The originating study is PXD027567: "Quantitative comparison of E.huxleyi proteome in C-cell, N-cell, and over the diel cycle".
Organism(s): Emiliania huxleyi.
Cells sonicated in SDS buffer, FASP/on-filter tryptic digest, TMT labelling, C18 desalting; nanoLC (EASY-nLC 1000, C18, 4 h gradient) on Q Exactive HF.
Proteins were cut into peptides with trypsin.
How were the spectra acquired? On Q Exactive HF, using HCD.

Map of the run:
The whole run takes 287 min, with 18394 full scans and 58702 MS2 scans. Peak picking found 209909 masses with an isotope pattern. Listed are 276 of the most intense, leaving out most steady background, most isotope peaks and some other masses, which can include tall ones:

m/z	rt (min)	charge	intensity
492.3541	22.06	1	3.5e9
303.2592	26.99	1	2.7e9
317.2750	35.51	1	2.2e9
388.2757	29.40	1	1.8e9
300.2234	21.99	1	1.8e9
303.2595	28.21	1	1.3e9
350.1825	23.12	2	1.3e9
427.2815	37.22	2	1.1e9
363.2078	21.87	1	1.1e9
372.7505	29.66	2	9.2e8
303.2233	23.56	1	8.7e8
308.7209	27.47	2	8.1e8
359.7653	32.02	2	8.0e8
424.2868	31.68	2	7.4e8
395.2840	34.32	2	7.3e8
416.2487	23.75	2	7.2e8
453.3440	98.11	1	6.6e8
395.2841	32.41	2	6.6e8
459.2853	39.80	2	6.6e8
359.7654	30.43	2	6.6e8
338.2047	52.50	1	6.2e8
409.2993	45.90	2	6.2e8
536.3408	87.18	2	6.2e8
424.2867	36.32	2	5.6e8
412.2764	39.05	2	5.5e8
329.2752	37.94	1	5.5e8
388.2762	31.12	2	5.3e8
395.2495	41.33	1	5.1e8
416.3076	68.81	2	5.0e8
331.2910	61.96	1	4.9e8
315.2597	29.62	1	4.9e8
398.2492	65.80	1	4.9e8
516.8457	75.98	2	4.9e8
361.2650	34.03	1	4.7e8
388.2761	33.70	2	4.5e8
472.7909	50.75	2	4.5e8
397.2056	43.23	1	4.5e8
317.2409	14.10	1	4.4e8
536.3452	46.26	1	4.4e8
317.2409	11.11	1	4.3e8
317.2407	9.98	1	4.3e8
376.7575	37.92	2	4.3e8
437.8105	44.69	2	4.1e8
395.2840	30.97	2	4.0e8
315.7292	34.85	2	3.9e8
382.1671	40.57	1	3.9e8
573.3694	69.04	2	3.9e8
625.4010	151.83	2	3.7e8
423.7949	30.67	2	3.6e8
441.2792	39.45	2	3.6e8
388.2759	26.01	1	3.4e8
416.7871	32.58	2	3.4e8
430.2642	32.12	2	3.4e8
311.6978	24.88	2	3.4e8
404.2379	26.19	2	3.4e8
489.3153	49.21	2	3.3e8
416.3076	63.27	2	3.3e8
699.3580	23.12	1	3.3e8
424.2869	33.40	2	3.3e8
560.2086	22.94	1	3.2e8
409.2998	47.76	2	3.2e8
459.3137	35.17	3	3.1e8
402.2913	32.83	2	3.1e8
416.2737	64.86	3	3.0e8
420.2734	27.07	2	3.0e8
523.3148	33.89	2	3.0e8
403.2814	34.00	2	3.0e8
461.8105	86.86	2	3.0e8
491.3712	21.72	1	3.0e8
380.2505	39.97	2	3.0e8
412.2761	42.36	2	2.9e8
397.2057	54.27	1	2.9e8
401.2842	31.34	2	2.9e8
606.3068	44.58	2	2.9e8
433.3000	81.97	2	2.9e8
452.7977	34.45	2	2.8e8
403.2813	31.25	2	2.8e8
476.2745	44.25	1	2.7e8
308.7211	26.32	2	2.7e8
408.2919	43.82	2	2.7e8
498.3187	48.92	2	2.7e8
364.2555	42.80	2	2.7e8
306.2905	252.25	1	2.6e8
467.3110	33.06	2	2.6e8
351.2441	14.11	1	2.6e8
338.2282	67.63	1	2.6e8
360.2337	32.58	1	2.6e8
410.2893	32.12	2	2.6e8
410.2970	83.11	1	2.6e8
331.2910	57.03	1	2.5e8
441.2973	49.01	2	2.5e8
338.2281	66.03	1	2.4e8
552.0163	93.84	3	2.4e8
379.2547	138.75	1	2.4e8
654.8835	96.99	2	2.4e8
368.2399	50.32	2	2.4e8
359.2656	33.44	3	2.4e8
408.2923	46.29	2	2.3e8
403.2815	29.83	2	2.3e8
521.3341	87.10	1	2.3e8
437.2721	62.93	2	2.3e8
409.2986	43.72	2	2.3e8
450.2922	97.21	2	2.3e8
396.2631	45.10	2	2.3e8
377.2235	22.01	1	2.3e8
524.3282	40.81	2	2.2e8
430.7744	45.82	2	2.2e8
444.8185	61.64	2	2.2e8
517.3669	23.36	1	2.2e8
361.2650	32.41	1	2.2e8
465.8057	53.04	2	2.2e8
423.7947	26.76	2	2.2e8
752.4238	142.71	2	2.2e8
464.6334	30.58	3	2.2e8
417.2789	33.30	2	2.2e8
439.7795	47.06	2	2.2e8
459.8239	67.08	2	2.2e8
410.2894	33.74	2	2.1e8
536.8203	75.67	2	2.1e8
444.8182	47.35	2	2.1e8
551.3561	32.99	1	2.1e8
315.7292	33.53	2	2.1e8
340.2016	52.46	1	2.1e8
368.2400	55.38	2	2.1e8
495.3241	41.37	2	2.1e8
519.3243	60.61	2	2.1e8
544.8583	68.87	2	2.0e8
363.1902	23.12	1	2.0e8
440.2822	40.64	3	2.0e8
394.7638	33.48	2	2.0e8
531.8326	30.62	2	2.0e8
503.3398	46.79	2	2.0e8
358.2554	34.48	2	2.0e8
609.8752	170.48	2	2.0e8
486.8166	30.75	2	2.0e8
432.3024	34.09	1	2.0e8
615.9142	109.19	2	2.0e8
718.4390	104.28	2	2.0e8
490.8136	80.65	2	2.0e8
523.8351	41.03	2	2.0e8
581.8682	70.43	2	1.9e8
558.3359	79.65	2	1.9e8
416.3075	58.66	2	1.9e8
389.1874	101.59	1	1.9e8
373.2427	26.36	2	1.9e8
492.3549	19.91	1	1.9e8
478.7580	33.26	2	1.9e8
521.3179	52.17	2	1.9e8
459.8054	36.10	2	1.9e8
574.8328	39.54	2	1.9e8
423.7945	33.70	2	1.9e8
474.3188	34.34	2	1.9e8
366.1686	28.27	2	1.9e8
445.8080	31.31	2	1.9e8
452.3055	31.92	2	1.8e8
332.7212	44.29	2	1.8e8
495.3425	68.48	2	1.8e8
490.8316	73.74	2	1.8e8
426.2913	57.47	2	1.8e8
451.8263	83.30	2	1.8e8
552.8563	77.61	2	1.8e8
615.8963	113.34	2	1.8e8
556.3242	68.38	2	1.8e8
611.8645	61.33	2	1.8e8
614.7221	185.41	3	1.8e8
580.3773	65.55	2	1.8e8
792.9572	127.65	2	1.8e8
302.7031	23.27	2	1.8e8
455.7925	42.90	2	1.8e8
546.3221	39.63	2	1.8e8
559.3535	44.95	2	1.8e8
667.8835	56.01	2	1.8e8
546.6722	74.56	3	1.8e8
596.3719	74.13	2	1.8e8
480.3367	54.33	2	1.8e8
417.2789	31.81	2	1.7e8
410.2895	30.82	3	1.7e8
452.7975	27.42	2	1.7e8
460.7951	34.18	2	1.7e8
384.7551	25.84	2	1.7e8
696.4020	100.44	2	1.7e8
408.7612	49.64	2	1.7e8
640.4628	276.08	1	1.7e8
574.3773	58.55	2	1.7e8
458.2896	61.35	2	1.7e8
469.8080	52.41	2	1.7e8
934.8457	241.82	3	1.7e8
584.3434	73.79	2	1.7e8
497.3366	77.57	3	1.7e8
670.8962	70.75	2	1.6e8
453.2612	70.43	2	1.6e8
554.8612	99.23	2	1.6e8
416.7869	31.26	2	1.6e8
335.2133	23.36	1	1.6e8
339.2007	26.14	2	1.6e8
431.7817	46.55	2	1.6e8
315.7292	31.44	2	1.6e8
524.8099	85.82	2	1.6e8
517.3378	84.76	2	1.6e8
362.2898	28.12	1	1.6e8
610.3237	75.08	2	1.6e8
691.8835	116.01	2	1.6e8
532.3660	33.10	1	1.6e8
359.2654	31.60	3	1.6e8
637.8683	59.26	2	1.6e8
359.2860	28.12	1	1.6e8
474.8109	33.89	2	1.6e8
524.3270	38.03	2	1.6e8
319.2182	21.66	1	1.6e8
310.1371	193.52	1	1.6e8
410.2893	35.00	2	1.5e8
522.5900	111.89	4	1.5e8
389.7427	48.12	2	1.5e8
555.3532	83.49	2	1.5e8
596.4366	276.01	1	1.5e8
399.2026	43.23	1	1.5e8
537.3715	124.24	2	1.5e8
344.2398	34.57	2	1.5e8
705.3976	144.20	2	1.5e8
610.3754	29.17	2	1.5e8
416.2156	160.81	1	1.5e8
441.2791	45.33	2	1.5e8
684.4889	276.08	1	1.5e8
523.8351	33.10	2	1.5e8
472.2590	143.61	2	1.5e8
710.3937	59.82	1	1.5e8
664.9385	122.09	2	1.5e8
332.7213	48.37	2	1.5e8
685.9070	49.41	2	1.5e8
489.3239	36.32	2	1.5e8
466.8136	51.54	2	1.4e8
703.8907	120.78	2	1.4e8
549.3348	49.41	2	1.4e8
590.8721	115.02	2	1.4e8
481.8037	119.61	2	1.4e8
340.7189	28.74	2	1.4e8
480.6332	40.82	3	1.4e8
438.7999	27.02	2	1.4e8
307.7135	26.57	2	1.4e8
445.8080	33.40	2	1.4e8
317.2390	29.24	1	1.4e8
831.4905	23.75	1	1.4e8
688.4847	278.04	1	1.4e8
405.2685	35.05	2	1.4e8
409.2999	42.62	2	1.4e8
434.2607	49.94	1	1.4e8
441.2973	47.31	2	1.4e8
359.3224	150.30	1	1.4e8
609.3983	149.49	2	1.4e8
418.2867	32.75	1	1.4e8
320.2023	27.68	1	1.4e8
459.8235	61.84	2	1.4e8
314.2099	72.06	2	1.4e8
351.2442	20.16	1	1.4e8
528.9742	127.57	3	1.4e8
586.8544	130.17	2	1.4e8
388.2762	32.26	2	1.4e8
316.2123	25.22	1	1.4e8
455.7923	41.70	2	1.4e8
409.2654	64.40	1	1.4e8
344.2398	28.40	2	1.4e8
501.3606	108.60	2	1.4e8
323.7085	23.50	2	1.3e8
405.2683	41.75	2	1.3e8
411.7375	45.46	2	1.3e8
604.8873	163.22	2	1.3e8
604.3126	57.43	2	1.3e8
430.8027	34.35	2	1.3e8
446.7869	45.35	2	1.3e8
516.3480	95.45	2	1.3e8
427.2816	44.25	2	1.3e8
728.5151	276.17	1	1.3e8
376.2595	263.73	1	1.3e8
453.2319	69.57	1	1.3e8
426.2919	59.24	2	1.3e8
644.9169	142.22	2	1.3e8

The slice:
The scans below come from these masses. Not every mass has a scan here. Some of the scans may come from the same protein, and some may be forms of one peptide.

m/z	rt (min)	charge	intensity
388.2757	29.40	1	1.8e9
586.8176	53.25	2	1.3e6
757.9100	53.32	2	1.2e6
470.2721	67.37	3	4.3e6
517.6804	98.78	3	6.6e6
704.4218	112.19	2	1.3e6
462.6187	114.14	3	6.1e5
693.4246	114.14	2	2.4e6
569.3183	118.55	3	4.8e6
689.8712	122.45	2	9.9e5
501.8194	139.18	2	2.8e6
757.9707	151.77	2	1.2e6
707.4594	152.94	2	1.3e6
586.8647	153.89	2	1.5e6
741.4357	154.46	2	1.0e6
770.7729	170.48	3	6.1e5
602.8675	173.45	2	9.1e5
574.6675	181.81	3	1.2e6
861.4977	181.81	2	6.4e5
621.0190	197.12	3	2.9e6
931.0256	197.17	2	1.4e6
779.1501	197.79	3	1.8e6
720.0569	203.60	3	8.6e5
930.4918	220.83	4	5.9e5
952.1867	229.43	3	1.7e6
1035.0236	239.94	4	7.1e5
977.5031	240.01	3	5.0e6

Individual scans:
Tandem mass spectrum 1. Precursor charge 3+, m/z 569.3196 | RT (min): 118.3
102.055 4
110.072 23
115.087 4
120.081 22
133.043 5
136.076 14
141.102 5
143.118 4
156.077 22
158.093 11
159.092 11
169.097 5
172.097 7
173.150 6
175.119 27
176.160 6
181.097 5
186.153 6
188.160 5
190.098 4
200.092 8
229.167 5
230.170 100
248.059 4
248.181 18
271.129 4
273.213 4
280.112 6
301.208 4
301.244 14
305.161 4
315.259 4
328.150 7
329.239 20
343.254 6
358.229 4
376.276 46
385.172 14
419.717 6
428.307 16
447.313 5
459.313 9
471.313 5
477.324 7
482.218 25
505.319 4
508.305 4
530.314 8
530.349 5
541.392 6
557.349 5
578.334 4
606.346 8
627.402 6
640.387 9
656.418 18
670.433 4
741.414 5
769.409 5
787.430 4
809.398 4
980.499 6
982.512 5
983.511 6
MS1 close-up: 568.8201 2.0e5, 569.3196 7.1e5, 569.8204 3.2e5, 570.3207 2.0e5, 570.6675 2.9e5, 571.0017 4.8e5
Annotated peaks:
102.055: E immonium
159.092: W immonium
230.170: whole tag
376.276: y1
459.313: y2-CH4SO
530.314: b3
530.349: y3-CH4SO
627.402: y4-CH4SO
769.409: b5-H2O
787.430: b5
Call: (tmt)-SNVWAVEPAM(ox)K(tmt)
Match confidence: 40%
Source protein: Uncharacterized protein (EHUX00137_LOCUS43662, A0A7S3TSW4), if the peptide is right

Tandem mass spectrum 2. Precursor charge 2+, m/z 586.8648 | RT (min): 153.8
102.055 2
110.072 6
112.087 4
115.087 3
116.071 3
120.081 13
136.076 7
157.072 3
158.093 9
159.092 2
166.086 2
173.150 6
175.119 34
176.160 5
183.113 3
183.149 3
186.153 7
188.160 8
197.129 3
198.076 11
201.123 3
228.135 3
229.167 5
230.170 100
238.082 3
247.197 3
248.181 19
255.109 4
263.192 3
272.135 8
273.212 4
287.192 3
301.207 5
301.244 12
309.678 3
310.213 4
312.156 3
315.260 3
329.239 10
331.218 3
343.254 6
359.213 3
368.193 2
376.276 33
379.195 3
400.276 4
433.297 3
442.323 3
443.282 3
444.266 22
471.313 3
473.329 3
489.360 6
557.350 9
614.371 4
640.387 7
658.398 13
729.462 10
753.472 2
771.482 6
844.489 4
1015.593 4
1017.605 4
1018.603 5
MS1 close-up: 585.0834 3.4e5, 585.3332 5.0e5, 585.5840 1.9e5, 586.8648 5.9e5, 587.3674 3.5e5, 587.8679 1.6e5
Annotated peaks:
112.087: R-NH3 immonium
158.093: y1-NH3
175.119: y1
230.170: whole tag
272.135: y2-NH3
301.244: a1
329.239: b1
444.266: b2
557.350: b3
640.387: b4-H2O
658.398: b4
729.462: y6
753.472: b5-H2O
771.482: b5
844.489: y7
Call: (tmt)-VDLTLLNR
Match confidence: 99%
Source protein: MPN domain-containing protein (EHUX00137_LOCUS11284, A0A7S3W857)

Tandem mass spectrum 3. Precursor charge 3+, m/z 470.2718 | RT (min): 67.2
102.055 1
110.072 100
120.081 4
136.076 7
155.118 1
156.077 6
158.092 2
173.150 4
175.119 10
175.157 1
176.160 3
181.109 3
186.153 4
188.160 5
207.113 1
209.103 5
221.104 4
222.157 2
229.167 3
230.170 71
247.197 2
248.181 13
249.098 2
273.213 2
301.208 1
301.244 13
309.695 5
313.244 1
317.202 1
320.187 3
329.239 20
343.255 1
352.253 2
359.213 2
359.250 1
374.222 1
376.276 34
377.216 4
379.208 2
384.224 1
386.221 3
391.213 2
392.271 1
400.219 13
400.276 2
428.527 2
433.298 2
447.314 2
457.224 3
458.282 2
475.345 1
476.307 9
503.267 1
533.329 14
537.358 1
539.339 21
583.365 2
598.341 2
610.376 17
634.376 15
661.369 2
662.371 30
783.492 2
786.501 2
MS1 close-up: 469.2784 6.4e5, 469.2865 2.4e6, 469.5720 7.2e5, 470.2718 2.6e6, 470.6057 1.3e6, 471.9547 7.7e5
Annotated peaks:
102.055: E immonium
110.072: H immonium
120.081: F immonium
136.076: Y immonium
181.109: int HA-CO
209.103: int HA
230.170: whole tag
301.244: a1
329.239: b1
359.250: y1-NH3
374.222: y4²⁺
376.276: y1
391.213: b5-H2O²⁺
400.219: b5²⁺
476.307: b2
533.329: b3
539.339: y2
610.376: y3
634.376: a4
662.371: b4
Call: (tmt)-VFGEHAYK(tmt)
Match confidence: 99%
Source protein: Nodulation protein E (EMIHUDRAFT_415523, R1F3A0)

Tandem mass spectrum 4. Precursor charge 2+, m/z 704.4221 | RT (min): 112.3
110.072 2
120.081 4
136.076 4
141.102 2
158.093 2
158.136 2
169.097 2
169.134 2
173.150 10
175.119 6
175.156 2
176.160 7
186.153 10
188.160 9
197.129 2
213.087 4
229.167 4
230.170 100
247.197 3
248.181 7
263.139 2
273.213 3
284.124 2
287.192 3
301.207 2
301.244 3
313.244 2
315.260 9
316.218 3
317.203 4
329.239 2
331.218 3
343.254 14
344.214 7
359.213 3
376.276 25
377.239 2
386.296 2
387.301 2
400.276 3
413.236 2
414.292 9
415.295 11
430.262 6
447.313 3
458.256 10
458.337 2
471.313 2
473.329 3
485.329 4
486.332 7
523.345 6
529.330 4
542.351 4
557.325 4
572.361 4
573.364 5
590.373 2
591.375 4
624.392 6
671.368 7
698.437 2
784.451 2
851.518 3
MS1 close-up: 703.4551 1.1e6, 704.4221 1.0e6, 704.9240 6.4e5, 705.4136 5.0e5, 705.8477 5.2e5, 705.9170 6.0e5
Annotated peaks:
120.081: F immonium
230.170: whole tag
316.218: a1
344.214: b1
376.276: y1
430.262: a2
458.256: b2
523.345: y2
529.330: a3
557.325: b3
624.392: y3
671.368: b4
784.451: b5
851.518: y5
Call: (tmt)-NNVNLTFK(tmt)
Match confidence: 99%
Source protein: MPN domain-containing protein (EHUX00137_LOCUS11284, A0A7S3W857)

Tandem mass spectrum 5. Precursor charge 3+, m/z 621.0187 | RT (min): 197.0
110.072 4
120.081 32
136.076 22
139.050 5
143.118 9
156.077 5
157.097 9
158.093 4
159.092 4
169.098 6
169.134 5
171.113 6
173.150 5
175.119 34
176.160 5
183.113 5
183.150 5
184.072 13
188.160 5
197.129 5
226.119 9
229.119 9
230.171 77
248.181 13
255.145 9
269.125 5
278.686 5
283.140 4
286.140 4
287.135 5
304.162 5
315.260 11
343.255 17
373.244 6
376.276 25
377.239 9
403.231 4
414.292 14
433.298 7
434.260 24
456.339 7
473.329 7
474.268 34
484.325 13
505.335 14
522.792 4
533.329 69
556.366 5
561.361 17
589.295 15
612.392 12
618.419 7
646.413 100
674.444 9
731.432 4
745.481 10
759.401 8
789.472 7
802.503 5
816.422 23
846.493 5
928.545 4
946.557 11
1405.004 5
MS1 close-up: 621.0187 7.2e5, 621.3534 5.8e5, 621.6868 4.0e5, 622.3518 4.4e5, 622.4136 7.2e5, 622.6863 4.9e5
Annotated peaks:
120.081: F immonium
143.118: int GL-CO
157.097: int GV
158.093: y1-NH3
171.113: int GL
175.119: y1
229.119: int LD
230.171: whole tag
286.140: int GLD
287.135: y2-NH3
304.162: y2
377.239: b1
403.231: y3
434.260: b2
474.268: y4
505.335: a3
533.329: b3
589.295: y5
618.419: a4
646.413: b4
745.481: b5
759.401: y7
802.503: b6
816.422: y8
928.545: b8-H2O
946.557: b8
Call: (tmt)-FGVLVGSGVGGLDAVER
Match confidence: 99%
Source protein: Nodulation protein E (EMIHUDRAFT_415523, R1F3A0)

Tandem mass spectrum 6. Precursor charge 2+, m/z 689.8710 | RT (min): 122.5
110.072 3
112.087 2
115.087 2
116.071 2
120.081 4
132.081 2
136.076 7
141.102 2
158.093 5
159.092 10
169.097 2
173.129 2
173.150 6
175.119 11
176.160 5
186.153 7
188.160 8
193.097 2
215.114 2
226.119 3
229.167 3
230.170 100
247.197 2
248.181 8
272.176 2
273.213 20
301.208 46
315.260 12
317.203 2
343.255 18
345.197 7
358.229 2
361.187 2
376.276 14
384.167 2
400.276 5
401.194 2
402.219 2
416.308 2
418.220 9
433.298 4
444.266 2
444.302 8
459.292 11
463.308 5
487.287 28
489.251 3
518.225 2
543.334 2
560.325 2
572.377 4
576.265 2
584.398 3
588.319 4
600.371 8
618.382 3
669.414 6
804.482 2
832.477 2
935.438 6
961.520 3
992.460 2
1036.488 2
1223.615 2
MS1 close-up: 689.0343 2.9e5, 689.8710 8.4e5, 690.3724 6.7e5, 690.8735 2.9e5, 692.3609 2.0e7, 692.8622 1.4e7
Annotated peaks:
112.087: R-NH3 immonium
136.076: Y immonium
158.093: y1-NH3
159.092: W immonium
175.119: y1
215.114: y2-NH3
226.119: int PAG
230.170: whole tag
315.260: a1
343.255: b1
401.194: y3-NH3
416.308: a2
418.220: y3
444.302: b2
518.225: int PAGYE
669.414: b5
804.482: a6
832.477: b6
935.438: y8
961.520: b7
1036.488: y9
Call: (tmt)-LTPAGYEWGR
Match confidence: 99%
Source protein: MPN domain-containing protein (EHUX00137_LOCUS11284, A0A7S3W857)

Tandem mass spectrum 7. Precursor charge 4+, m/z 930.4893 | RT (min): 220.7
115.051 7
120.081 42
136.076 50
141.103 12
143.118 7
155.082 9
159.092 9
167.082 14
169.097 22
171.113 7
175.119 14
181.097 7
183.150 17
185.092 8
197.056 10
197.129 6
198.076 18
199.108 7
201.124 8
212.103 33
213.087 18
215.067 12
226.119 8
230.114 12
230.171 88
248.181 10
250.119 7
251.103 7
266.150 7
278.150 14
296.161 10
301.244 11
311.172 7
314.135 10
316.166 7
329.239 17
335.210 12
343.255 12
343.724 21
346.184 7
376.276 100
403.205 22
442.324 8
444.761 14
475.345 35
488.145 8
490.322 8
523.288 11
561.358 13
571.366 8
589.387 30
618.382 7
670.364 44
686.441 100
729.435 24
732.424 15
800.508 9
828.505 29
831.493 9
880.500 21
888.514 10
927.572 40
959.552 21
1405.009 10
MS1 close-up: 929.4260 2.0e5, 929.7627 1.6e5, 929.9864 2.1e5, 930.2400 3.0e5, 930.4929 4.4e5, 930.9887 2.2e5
Annotated peaks:
136.076: Y immonium
171.113: int PT-CO
181.097: int PT-H2O
185.092: int PD-CO
197.129: int VP
199.108: int PT
212.103: int PN
213.087: int PD
230.114: int QT
230.171: whole tag
278.150: int PPT-H2O
296.161: int PPT
301.244: a1
311.172: int VPN
314.135: int TPD
329.239: b1
335.210: y4-NH3²⁺
343.724: y4²⁺
376.276: y1
442.324: b2
475.345: y2
488.145: int DPDC(cam)
523.288: int PPTIN
571.366: b3
589.387: y3
686.441: y4
729.435: b5
800.508: a6
828.505: b6
927.572: b7
Call: (tmt)-VLETGVVPPTINYQTPDPDC(cam)DLDYVPNVK(tmt) via the M+2 peak
Match confidence: 90%
Source protein: Nodulation protein E (EMIHUDRAFT_415523, R1F3A0)

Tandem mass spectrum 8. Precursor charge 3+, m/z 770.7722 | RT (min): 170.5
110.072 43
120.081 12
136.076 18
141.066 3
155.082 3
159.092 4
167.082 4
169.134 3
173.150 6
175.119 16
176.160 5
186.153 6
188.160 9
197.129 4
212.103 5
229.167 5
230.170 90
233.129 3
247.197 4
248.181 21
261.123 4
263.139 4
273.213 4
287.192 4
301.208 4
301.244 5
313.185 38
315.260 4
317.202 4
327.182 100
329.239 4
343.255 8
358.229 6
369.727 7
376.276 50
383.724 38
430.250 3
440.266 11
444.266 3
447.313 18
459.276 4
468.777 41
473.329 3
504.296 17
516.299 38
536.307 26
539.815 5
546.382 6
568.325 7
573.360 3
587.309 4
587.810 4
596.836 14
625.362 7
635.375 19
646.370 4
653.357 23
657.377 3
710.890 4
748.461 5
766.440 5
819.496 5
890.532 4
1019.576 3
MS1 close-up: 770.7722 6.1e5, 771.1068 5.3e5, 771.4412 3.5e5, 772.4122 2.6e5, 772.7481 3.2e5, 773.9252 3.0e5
Annotated peaks:
110.072: H immonium
230.170: whole tag
287.192: b1
313.185: int LGAA
327.182: b5²⁺
358.229: b2
376.276: y1
383.724: b6²⁺
440.266: b7²⁺
459.276: b3
468.777: b8²⁺
504.296: b9²⁺
516.299: b4
536.307: y2
539.815: b10²⁺
568.325: b11²⁺
596.836: b12²⁺
625.362: a5
635.375: y3
646.370: b13²⁺
653.357: b5
710.890: b14²⁺
748.461: y4
766.440: b6
819.496: y5
890.532: y6
1019.576: y7
Call: (tmt)-GATGHLLGAAGGVEAAIVC(cam)K(tmt)
Match confidence: 99%
Source protein: Nodulation protein E (EMIHUDRAFT_415523, R1F3A0)

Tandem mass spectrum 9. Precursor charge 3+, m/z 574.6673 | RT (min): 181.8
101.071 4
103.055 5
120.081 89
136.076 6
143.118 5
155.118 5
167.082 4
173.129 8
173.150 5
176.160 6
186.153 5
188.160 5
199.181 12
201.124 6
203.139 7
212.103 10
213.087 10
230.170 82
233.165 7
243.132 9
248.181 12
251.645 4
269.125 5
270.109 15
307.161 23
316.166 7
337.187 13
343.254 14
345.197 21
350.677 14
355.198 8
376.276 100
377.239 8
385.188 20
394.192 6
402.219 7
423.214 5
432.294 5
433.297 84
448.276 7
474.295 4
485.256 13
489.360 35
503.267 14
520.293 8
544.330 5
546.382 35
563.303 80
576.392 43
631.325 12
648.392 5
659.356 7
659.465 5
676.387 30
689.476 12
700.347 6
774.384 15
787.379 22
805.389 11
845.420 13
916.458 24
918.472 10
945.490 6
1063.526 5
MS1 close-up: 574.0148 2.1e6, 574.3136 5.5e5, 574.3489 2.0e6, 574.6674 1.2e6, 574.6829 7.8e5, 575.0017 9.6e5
Annotated peaks:
120.081: F immonium
230.170: whole tag
343.254: b1
376.276: y1
433.297: y2
544.330: b3
546.382: y3
659.356: b4
659.465: y4
774.384: b5
845.420: b6
916.458: b7
1063.526: b8
Call: (tmt)-ISNDDAAFILGK(tmt)
Match confidence: 99%
Source protein: K Homology domain-containing protein (EHUX00137_LOCUS18513, A0A7S3SCX2)

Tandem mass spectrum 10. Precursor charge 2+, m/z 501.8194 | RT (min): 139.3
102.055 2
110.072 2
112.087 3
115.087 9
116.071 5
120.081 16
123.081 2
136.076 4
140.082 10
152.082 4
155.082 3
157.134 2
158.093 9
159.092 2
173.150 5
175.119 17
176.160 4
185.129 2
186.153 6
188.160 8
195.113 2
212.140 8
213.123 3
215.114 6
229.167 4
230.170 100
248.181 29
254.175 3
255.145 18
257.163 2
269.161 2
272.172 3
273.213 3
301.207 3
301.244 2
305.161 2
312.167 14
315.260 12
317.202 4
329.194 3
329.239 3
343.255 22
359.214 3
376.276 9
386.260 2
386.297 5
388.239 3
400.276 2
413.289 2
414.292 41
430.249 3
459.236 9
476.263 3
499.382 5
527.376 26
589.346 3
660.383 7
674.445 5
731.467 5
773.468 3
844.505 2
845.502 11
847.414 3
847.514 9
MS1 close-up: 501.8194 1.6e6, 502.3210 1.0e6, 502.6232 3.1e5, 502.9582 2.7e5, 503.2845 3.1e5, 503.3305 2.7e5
Annotated peaks:
112.087: R-NH3 immonium
120.081: F immonium
155.082: int GP
157.134: int AI-CO
158.093: y1-NH3
175.119: y1
185.129: int AI
230.170: whole tag
255.145: y2-NH3
272.172: y2
312.167: y3-NH3
315.260: a1
329.194: y3
343.255: b1
386.297: a2
414.292: b2
459.236: y4-NH3
476.263: y4
499.382: a3
527.376: b3
589.346: y5
660.383: y6
674.445: b4
731.467: b5
Call: (tmt)-LAIFGPR
Match confidence: 99%
Source protein: K Homology domain-containing protein (EHUX00137_LOCUS18513, A0A7S3SCX2)

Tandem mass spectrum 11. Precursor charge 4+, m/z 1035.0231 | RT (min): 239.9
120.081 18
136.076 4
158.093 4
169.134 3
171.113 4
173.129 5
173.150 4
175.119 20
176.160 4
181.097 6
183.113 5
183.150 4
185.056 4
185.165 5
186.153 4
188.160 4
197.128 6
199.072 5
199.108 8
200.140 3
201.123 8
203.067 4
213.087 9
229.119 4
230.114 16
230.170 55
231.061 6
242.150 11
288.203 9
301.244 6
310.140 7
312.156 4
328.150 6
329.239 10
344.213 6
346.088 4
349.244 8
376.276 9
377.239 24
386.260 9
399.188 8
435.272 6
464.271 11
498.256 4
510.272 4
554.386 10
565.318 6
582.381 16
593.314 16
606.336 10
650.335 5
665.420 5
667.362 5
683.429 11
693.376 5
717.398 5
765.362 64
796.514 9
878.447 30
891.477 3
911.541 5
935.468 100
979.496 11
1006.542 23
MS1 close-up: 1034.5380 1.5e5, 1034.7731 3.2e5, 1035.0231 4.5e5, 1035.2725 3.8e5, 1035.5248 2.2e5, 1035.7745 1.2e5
Annotated peaks:
120.081: F immonium
158.093: y1-NH3
175.119: y1
230.170: whole tag
288.203: y2
301.244: a1
310.140: int PTE-H2O
328.150: int PTE
329.239: b1
346.088: int DDD
386.260: b2
399.188: int PTEA
435.272: y3
498.256: int PTEAV
554.386: a4
582.381: b4
606.336: y5
665.420: b5-H2O
683.429: b5
796.514: b6
878.447: y8
911.541: b7
979.496: y9
Call: (tmt)-VGPVTIDDDSEDDDLTVIQVPTEAVGFVTGSQGNFLR via the M+2 peak
Match confidence: 90%
Source protein: K Homology domain-containing protein (EHUX00137_LOCUS18513, A0A7S3SCX2)

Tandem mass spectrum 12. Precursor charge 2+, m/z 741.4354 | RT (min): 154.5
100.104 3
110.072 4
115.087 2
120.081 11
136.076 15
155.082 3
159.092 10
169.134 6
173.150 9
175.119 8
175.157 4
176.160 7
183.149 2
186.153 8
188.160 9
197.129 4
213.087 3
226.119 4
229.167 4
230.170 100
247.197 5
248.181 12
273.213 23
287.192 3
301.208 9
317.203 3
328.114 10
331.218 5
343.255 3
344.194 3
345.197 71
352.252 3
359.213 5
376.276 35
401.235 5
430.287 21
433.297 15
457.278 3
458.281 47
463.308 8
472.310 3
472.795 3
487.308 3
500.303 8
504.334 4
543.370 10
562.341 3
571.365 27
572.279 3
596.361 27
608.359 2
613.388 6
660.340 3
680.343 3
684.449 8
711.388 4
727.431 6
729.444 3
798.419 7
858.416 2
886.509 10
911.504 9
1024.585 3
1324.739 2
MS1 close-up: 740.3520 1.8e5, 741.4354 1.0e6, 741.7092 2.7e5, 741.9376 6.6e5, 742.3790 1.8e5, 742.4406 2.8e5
Annotated peaks:
136.076: Y immonium
230.170: whole tag
317.203: a1
345.197: b1
376.276: y1
430.287: a2
433.297: y2
458.281: b2
543.370: a3
571.365: b3
596.361: y3
684.449: b4
711.388: y4
798.419: y5
886.509: b6
911.504: y6
1024.585: y7
Call: (tmt)-DLILSDYGK(tmt)
Match confidence: 99%
Source protein: MPN domain-containing protein (EHUX00137_LOCUS11284, A0A7S3W857)

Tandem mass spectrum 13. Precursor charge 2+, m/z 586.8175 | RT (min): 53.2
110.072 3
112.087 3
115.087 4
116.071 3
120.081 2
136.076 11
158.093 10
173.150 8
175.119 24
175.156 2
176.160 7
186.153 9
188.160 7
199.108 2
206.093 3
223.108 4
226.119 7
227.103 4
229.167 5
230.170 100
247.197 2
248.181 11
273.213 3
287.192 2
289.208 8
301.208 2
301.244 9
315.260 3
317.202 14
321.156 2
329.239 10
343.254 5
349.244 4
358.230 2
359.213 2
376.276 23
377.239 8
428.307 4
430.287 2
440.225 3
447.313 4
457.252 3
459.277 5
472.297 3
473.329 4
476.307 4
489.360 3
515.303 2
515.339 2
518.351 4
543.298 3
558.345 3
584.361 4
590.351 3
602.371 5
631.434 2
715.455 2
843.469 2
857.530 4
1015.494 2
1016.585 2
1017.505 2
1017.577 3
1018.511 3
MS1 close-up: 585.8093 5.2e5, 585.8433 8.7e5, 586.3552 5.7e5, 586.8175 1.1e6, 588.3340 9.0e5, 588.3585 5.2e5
Annotated peaks:
112.087: R-NH3 immonium
120.081: F immonium
136.076: Y immonium
158.093: y1-NH3
175.119: y1
230.170: whole tag
321.156: y2-NH3
349.244: a1
377.239: b1
476.307: b2
590.351: b3
Call: (tmt)-FVNGTSYR
Match confidence: 95%
Source protein: MPN domain-containing protein (EHUX00137_LOCUS11284, A0A7S3W857)

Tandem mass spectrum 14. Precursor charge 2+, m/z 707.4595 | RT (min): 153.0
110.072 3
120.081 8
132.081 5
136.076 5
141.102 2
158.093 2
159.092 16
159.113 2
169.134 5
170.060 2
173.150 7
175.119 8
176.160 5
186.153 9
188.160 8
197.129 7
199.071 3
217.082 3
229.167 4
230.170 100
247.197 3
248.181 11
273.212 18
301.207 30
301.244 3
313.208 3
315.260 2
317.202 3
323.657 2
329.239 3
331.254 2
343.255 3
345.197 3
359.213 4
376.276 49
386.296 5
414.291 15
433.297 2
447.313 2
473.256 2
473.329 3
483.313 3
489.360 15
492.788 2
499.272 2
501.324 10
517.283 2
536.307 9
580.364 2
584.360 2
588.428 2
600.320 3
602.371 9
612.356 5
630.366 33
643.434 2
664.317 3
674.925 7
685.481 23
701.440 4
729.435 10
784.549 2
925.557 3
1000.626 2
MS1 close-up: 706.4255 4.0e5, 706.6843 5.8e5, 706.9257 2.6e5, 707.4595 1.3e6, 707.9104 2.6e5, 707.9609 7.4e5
Annotated peaks: no assignments
Call: unidentified

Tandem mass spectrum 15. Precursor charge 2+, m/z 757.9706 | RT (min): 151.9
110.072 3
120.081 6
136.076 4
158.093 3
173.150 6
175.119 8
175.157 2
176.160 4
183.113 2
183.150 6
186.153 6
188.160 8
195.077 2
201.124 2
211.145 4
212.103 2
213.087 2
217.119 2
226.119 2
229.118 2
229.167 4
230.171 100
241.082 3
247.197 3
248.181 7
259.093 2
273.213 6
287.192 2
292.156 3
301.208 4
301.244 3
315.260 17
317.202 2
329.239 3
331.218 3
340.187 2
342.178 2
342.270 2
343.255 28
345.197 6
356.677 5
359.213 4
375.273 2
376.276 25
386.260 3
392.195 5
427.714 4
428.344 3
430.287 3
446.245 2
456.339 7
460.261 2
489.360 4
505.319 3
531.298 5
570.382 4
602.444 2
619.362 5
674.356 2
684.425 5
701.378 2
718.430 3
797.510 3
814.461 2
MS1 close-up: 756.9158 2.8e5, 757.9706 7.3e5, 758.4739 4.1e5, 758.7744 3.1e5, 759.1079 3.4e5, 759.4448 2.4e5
Annotated peaks:
230.171: whole tag
315.260: a1
342.178: int INN
343.255: b1
376.276: y1
428.344: a2
456.339: b2
505.319: y2
570.382: b3
619.362: y3
684.425: b4
718.430: y4
797.510: b5
Call: (tmt)-LINNLVNEK(tmt)
Match confidence: 99%
Source protein: K Homology domain-containing protein (EHUX00137_LOCUS18513, A0A7S3SCX2)

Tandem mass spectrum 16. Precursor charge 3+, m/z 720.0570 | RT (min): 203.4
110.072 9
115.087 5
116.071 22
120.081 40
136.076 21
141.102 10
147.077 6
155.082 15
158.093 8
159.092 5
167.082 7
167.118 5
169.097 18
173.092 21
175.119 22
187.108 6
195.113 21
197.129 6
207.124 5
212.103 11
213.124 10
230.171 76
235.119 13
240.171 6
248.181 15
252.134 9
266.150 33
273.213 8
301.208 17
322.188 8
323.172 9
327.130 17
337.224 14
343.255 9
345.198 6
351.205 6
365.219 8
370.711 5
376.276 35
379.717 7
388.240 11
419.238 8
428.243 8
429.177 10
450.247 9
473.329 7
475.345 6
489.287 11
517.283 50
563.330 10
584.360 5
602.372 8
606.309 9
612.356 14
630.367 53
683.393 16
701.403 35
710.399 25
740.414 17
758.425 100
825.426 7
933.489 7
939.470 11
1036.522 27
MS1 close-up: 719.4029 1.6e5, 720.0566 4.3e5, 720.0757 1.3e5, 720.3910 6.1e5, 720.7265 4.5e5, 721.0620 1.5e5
Annotated peaks:
120.081: F immonium
141.102: int PA-CO
155.082: int GP
158.093: y1-NH3
167.118: int PP-CO
169.097: int PA
175.119: y1
195.113: int PP
197.129: int VP
212.103: int PN
230.171: whole tag
252.134: int GPP
266.150: int PPA
273.213: a1
301.208: b1
322.188: y2
323.172: int AGPP
327.130: int PND
365.219: int PPAV
388.240: b2
450.247: y3
489.287: a3
517.283: b3
563.330: y4
602.372: a4
612.356: b4-H2O
630.367: b4
683.393: b5-H2O
701.403: b5
710.399: y5
740.414: b6-H2O
758.425: b6
825.426: y6
939.470: y7
1036.522: y8
Call: (tmt)-ASELAGPPAVPNDFLQFR
Match confidence: 99%
Source protein: MPN domain-containing protein (EHUX00137_LOCUS11284, A0A7S3W857)

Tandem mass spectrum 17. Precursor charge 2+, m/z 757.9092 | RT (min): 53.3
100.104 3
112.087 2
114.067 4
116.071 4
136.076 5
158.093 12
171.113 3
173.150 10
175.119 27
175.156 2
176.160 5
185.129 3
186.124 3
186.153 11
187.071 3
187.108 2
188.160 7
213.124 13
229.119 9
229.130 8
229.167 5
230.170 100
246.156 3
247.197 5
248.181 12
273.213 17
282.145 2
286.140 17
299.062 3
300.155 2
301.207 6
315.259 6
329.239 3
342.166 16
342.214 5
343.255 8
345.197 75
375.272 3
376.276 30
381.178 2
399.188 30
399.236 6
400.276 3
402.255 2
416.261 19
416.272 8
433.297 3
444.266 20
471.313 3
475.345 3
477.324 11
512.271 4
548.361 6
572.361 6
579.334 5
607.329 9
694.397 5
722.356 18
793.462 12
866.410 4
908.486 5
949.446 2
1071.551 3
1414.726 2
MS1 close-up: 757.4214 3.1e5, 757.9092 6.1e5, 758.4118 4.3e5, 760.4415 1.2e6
Annotated peaks:
136.076: Y immonium
230.170: whole tag
345.197: b1
376.276: y1
416.272: a2
444.266: b2
477.324: y2
548.361: y3
579.334: a3
607.329: b3
722.356: b4
793.462: y6
866.410: b6
908.486: y7
949.446: b7-H2O
1071.551: y8
Call: (tmt)-DVYDGSTATK(tmt)
Match confidence: 99%
Source protein: MPN domain-containing protein (EHUX00137_LOCUS11284, A0A7S3W857)

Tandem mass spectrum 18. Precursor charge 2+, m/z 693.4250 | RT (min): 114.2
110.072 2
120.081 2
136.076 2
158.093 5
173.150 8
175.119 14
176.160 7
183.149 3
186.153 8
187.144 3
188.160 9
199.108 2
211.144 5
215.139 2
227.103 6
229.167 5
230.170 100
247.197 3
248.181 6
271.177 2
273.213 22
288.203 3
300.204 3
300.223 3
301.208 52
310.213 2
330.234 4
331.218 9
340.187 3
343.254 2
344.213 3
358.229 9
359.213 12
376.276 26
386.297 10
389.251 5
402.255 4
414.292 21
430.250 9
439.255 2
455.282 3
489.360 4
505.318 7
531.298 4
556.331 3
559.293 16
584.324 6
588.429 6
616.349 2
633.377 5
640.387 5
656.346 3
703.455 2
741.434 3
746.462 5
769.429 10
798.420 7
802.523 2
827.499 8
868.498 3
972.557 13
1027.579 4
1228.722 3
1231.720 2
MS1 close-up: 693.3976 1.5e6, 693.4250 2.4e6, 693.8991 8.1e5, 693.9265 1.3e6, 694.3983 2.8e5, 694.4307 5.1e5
Annotated peaks:
230.170: whole tag
376.276: y1
455.282: b2
489.360: y2
556.331: a3
584.324: b3
588.429: y3
703.455: y4
798.420: b5
802.523: y5
Call: (tmt)-PQEVDVLK(tmt)
Match confidence: 90%
Source protein: K Homology domain-containing protein (EHUX00137_LOCUS18513, A0A7S3SCX2)

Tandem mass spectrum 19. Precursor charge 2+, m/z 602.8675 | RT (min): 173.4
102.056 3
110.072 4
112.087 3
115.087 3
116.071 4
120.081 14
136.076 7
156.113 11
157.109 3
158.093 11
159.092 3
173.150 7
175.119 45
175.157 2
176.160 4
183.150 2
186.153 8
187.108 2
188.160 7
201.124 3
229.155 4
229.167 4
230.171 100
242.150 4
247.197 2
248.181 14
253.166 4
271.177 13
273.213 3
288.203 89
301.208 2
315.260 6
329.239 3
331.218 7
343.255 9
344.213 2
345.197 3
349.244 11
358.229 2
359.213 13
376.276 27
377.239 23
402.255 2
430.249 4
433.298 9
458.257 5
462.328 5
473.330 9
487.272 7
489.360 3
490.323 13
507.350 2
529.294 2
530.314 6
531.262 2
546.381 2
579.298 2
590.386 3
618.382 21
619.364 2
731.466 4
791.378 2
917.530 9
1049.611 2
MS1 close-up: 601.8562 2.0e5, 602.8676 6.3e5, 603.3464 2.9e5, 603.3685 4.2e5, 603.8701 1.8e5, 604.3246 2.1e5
Annotated peaks:
112.087: R-NH3 immonium
120.081: F immonium
157.109: y1-H2O
158.093: y1-NH3
175.119: y1
230.171: whole tag
242.150: int IQ
271.177: y2-NH3
288.203: y2
349.244: a1
377.239: b1
462.328: a2
490.323: b2
590.386: a3
618.382: b3
731.466: b4
917.530: b6
Call: (tmt)-FIQIADLR
Match confidence: 70%
Source protein: MPN domain-containing protein (EHUX00137_LOCUS11284, A0A7S3W857), if the peptide is right

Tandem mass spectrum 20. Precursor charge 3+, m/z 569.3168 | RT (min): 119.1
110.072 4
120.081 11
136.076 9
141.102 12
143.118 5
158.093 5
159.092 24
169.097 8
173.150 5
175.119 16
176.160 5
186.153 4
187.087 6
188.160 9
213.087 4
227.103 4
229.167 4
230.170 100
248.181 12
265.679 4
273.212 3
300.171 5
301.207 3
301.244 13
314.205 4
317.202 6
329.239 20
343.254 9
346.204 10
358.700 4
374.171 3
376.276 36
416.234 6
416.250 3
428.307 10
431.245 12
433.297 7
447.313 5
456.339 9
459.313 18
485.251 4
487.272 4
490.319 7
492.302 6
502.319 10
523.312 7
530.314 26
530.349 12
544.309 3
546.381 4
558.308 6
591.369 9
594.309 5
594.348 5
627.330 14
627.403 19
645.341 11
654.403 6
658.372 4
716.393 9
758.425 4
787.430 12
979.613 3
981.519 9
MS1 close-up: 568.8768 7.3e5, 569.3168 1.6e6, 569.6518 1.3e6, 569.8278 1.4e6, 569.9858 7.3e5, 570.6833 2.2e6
Annotated peaks:
159.092: W immonium
230.170: whole tag
314.205: y4-CH4SO²⁺
317.202: b1
346.204: y4²⁺
376.276: y1
431.245: b2
459.313: y2-CH4SO
502.319: a3
523.312: y2
530.314: b3
530.349: y3-CH4SO
594.348: y3
627.403: y4-CH4SO
716.393: b4
787.430: b5
Call: (tmt)-SNVWAVEPAM(ox)K(tmt)
Match confidence: 99%
Source protein: Uncharacterized protein (EHUX00137_LOCUS43662, A0A7S3TSW4)

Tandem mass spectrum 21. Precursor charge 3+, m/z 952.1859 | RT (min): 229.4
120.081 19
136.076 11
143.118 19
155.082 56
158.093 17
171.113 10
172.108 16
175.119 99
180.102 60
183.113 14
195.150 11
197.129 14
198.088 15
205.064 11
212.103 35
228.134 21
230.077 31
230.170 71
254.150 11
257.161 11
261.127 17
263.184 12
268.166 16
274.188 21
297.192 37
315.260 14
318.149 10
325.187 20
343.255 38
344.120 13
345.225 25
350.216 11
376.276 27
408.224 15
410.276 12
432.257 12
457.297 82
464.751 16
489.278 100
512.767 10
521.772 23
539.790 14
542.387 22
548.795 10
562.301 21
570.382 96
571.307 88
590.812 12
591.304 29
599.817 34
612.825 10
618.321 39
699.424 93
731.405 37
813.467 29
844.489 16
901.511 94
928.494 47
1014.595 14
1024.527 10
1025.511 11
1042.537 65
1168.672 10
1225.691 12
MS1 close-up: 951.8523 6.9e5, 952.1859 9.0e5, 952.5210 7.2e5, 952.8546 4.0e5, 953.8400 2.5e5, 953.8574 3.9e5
Annotated peaks: no assignments
Call: none found

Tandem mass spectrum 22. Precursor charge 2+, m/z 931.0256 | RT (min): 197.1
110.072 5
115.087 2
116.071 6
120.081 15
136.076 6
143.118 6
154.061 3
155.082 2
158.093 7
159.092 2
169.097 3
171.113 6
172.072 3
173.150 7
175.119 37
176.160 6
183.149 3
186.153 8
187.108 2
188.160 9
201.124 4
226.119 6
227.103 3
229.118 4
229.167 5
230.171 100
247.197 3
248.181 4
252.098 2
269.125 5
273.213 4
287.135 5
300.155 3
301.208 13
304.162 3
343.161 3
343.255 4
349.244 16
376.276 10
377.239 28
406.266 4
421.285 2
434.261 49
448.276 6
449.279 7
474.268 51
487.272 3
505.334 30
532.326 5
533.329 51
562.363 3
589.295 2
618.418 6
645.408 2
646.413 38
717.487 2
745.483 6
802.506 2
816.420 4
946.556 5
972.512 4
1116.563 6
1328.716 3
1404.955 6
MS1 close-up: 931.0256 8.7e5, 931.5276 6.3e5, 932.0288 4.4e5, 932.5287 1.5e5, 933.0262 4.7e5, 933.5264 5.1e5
Same neutral mass as scan 5, at another charge and at about the same time. Shared peaks include that scan's b5, b6, b8, y1, y2, y4, y5 and y8.
Annotated peaks:
120.081: F immonium
143.118: int GL-CO
158.093: y1-NH3
171.113: int GL
175.119: y1
201.124: int LD-CO
229.118: int LD
230.171: whole tag
287.135: y2-NH3
300.155: int LDA
304.162: y2
343.161: int GGLD
349.244: a1
377.239: b1
406.266: a2
434.261: b2
474.268: y4
505.334: a3
533.329: b3
589.295: y5
618.418: a4
646.413: b4
717.487: a5
745.483: b5
802.506: b6
816.420: y8
946.556: b8
972.512: y10
1116.563: y12
1328.716: y14
Call: (tmt)-FGVLVGSGVGGLDAVER
Match confidence: 99%
Source protein: Nodulation protein E (EMIHUDRAFT_415523, R1F3A0)

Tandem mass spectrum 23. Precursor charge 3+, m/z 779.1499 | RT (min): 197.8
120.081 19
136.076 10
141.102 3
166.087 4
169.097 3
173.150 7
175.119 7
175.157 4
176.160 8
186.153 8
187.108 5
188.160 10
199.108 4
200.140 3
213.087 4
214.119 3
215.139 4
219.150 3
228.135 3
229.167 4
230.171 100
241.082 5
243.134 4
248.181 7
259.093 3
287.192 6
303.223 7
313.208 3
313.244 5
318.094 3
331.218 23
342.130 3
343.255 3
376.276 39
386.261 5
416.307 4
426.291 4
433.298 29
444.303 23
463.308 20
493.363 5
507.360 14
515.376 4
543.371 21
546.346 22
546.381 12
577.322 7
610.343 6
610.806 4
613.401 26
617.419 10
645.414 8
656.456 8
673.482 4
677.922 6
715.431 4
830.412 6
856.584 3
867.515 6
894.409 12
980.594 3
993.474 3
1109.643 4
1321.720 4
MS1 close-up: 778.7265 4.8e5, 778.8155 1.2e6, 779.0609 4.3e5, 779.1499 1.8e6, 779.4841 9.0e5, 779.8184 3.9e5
Annotated peaks:
136.076: Y immonium
213.087: int PD
215.139: int EL-CO
230.171: whole tag
243.134: int EL
303.223: a1
331.218: b1
342.130: int PDE
376.276: y1
416.307: a2
426.291: b2-H2O
433.298: y2
444.303: b2
507.360: b5²⁺
515.376: a3
543.371: b3
546.381: y3
613.401: b7²⁺
617.419: y4
656.456: b4
677.922: b8²⁺
867.515: y6
980.594: y7
1109.643: y8
1321.720: y10
Call: (tmt)-TLVLK(tmt)PDELSYALGK(tmt) via the M+1 peak
Match confidence: 99%
Source protein: K Homology domain-containing protein (EHUX00137_LOCUS18513, A0A7S3SCX2)

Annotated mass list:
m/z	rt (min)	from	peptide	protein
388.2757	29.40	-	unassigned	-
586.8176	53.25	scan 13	(tmt)-FVNGTSYR	MPN domain-containing protein (A0A7S3W857)
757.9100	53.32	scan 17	(tmt)-DVYDGSTATK(tmt)	MPN domain-containing protein (A0A7S3W857)
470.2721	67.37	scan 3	(tmt)-VFGEHAYK(tmt)	Nodulation protein E (R1F3A0)
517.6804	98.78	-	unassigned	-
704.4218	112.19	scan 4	(tmt)-NNVNLTFK(tmt)	MPN domain-containing protein (A0A7S3W857)
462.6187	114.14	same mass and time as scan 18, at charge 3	(tmt)-PQEVDVLK(tmt)	K Homology domain-containing protein (A0A7S3SCX2)
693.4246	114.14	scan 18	(tmt)-PQEVDVLK(tmt)	K Homology domain-containing protein (A0A7S3SCX2)
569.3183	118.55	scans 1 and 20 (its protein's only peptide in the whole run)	(tmt)-SNVWAVEPAM(ox)K(tmt)	Uncharacterized protein (A0A7S3TSW4) (rests on one peptide)
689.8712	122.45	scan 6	(tmt)-LTPAGYEWGR	MPN domain-containing protein (A0A7S3W857)
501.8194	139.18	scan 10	(tmt)-LAIFGPR	K Homology domain-containing protein (A0A7S3SCX2)
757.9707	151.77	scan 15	(tmt)-LINNLVNEK(tmt)	K Homology domain-containing protein (A0A7S3SCX2)
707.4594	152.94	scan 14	unassigned	-
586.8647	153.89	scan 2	(tmt)-VDLTLLNR	MPN domain-containing protein (A0A7S3W857)
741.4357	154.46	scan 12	(tmt)-DLILSDYGK(tmt)	MPN domain-containing protein (A0A7S3W857)
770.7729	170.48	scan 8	(tmt)-GATGHLLGAAGGVEAAIVC(cam)K(tmt)	Nodulation protein E (R1F3A0)
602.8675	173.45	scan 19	(tmt)-FIQIADLR (uncertain)	MPN domain-containing protein (A0A7S3W857), if the peptide is right
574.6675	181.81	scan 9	(tmt)-ISNDDAAFILGK(tmt)	K Homology domain-containing protein (A0A7S3SCX2)
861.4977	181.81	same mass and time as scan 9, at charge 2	(tmt)-ISNDDAAFILGK(tmt)	K Homology domain-containing protein (A0A7S3SCX2)
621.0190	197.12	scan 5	(tmt)-FGVLVGSGVGGLDAVER	Nodulation protein E (R1F3A0)
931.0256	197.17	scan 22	(tmt)-FGVLVGSGVGGLDAVER	Nodulation protein E (R1F3A0)
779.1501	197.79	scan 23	(tmt)-TLVLK(tmt)PDELSYALGK(tmt) via the M+1 peak	K Homology domain-containing protein (A0A7S3SCX2)
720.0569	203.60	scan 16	(tmt)-ASELAGPPAVPNDFLQFR	MPN domain-containing protein (A0A7S3W857)
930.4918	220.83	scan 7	(tmt)-VLETGVVPPTINYQTPDPDC(cam)DLDYVPNVK(tmt) via the M+2 peak	Nodulation protein E (R1F3A0)
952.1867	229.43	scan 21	unassigned	-
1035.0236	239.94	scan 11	(tmt)-VGPVTIDDDSEDDDLTVIQVPTEAVGFVTGSQGNFLR via the M+2 peak	K Homology domain-containing protein (A0A7S3SCX2)
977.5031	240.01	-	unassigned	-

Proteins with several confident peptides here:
- Scans 2, 4, 6, 12, 13, 16 and 17: 7 peptides of MPN domain-containing protein (EHUX00137_LOCUS11284, A0A7S3W857). These scans cover residues 237-244, 1012-1019, 1037-1044, 1082-1099, 1674-1683, 2009-2017 and 2254-2263 of its 2359 residues. Scan 19 may belong here too.
- Scans 3, 5, 7, 8 and 22: 4 peptides of Nodulation protein E (EMIHUDRAFT_415523, R1F3A0). These scans cover residues 23-39, 245-252 and 260-308 of its 341 residues.
- Scans 9, 10, 11, 15, 18 and 23: 6 peptides of K Homology domain-containing protein (EHUX00137_LOCUS18513, A0A7S3SCX2). These scans cover residues 19-38, 87-123, 152-158, 199-213 and 513-521 of its 563 residues.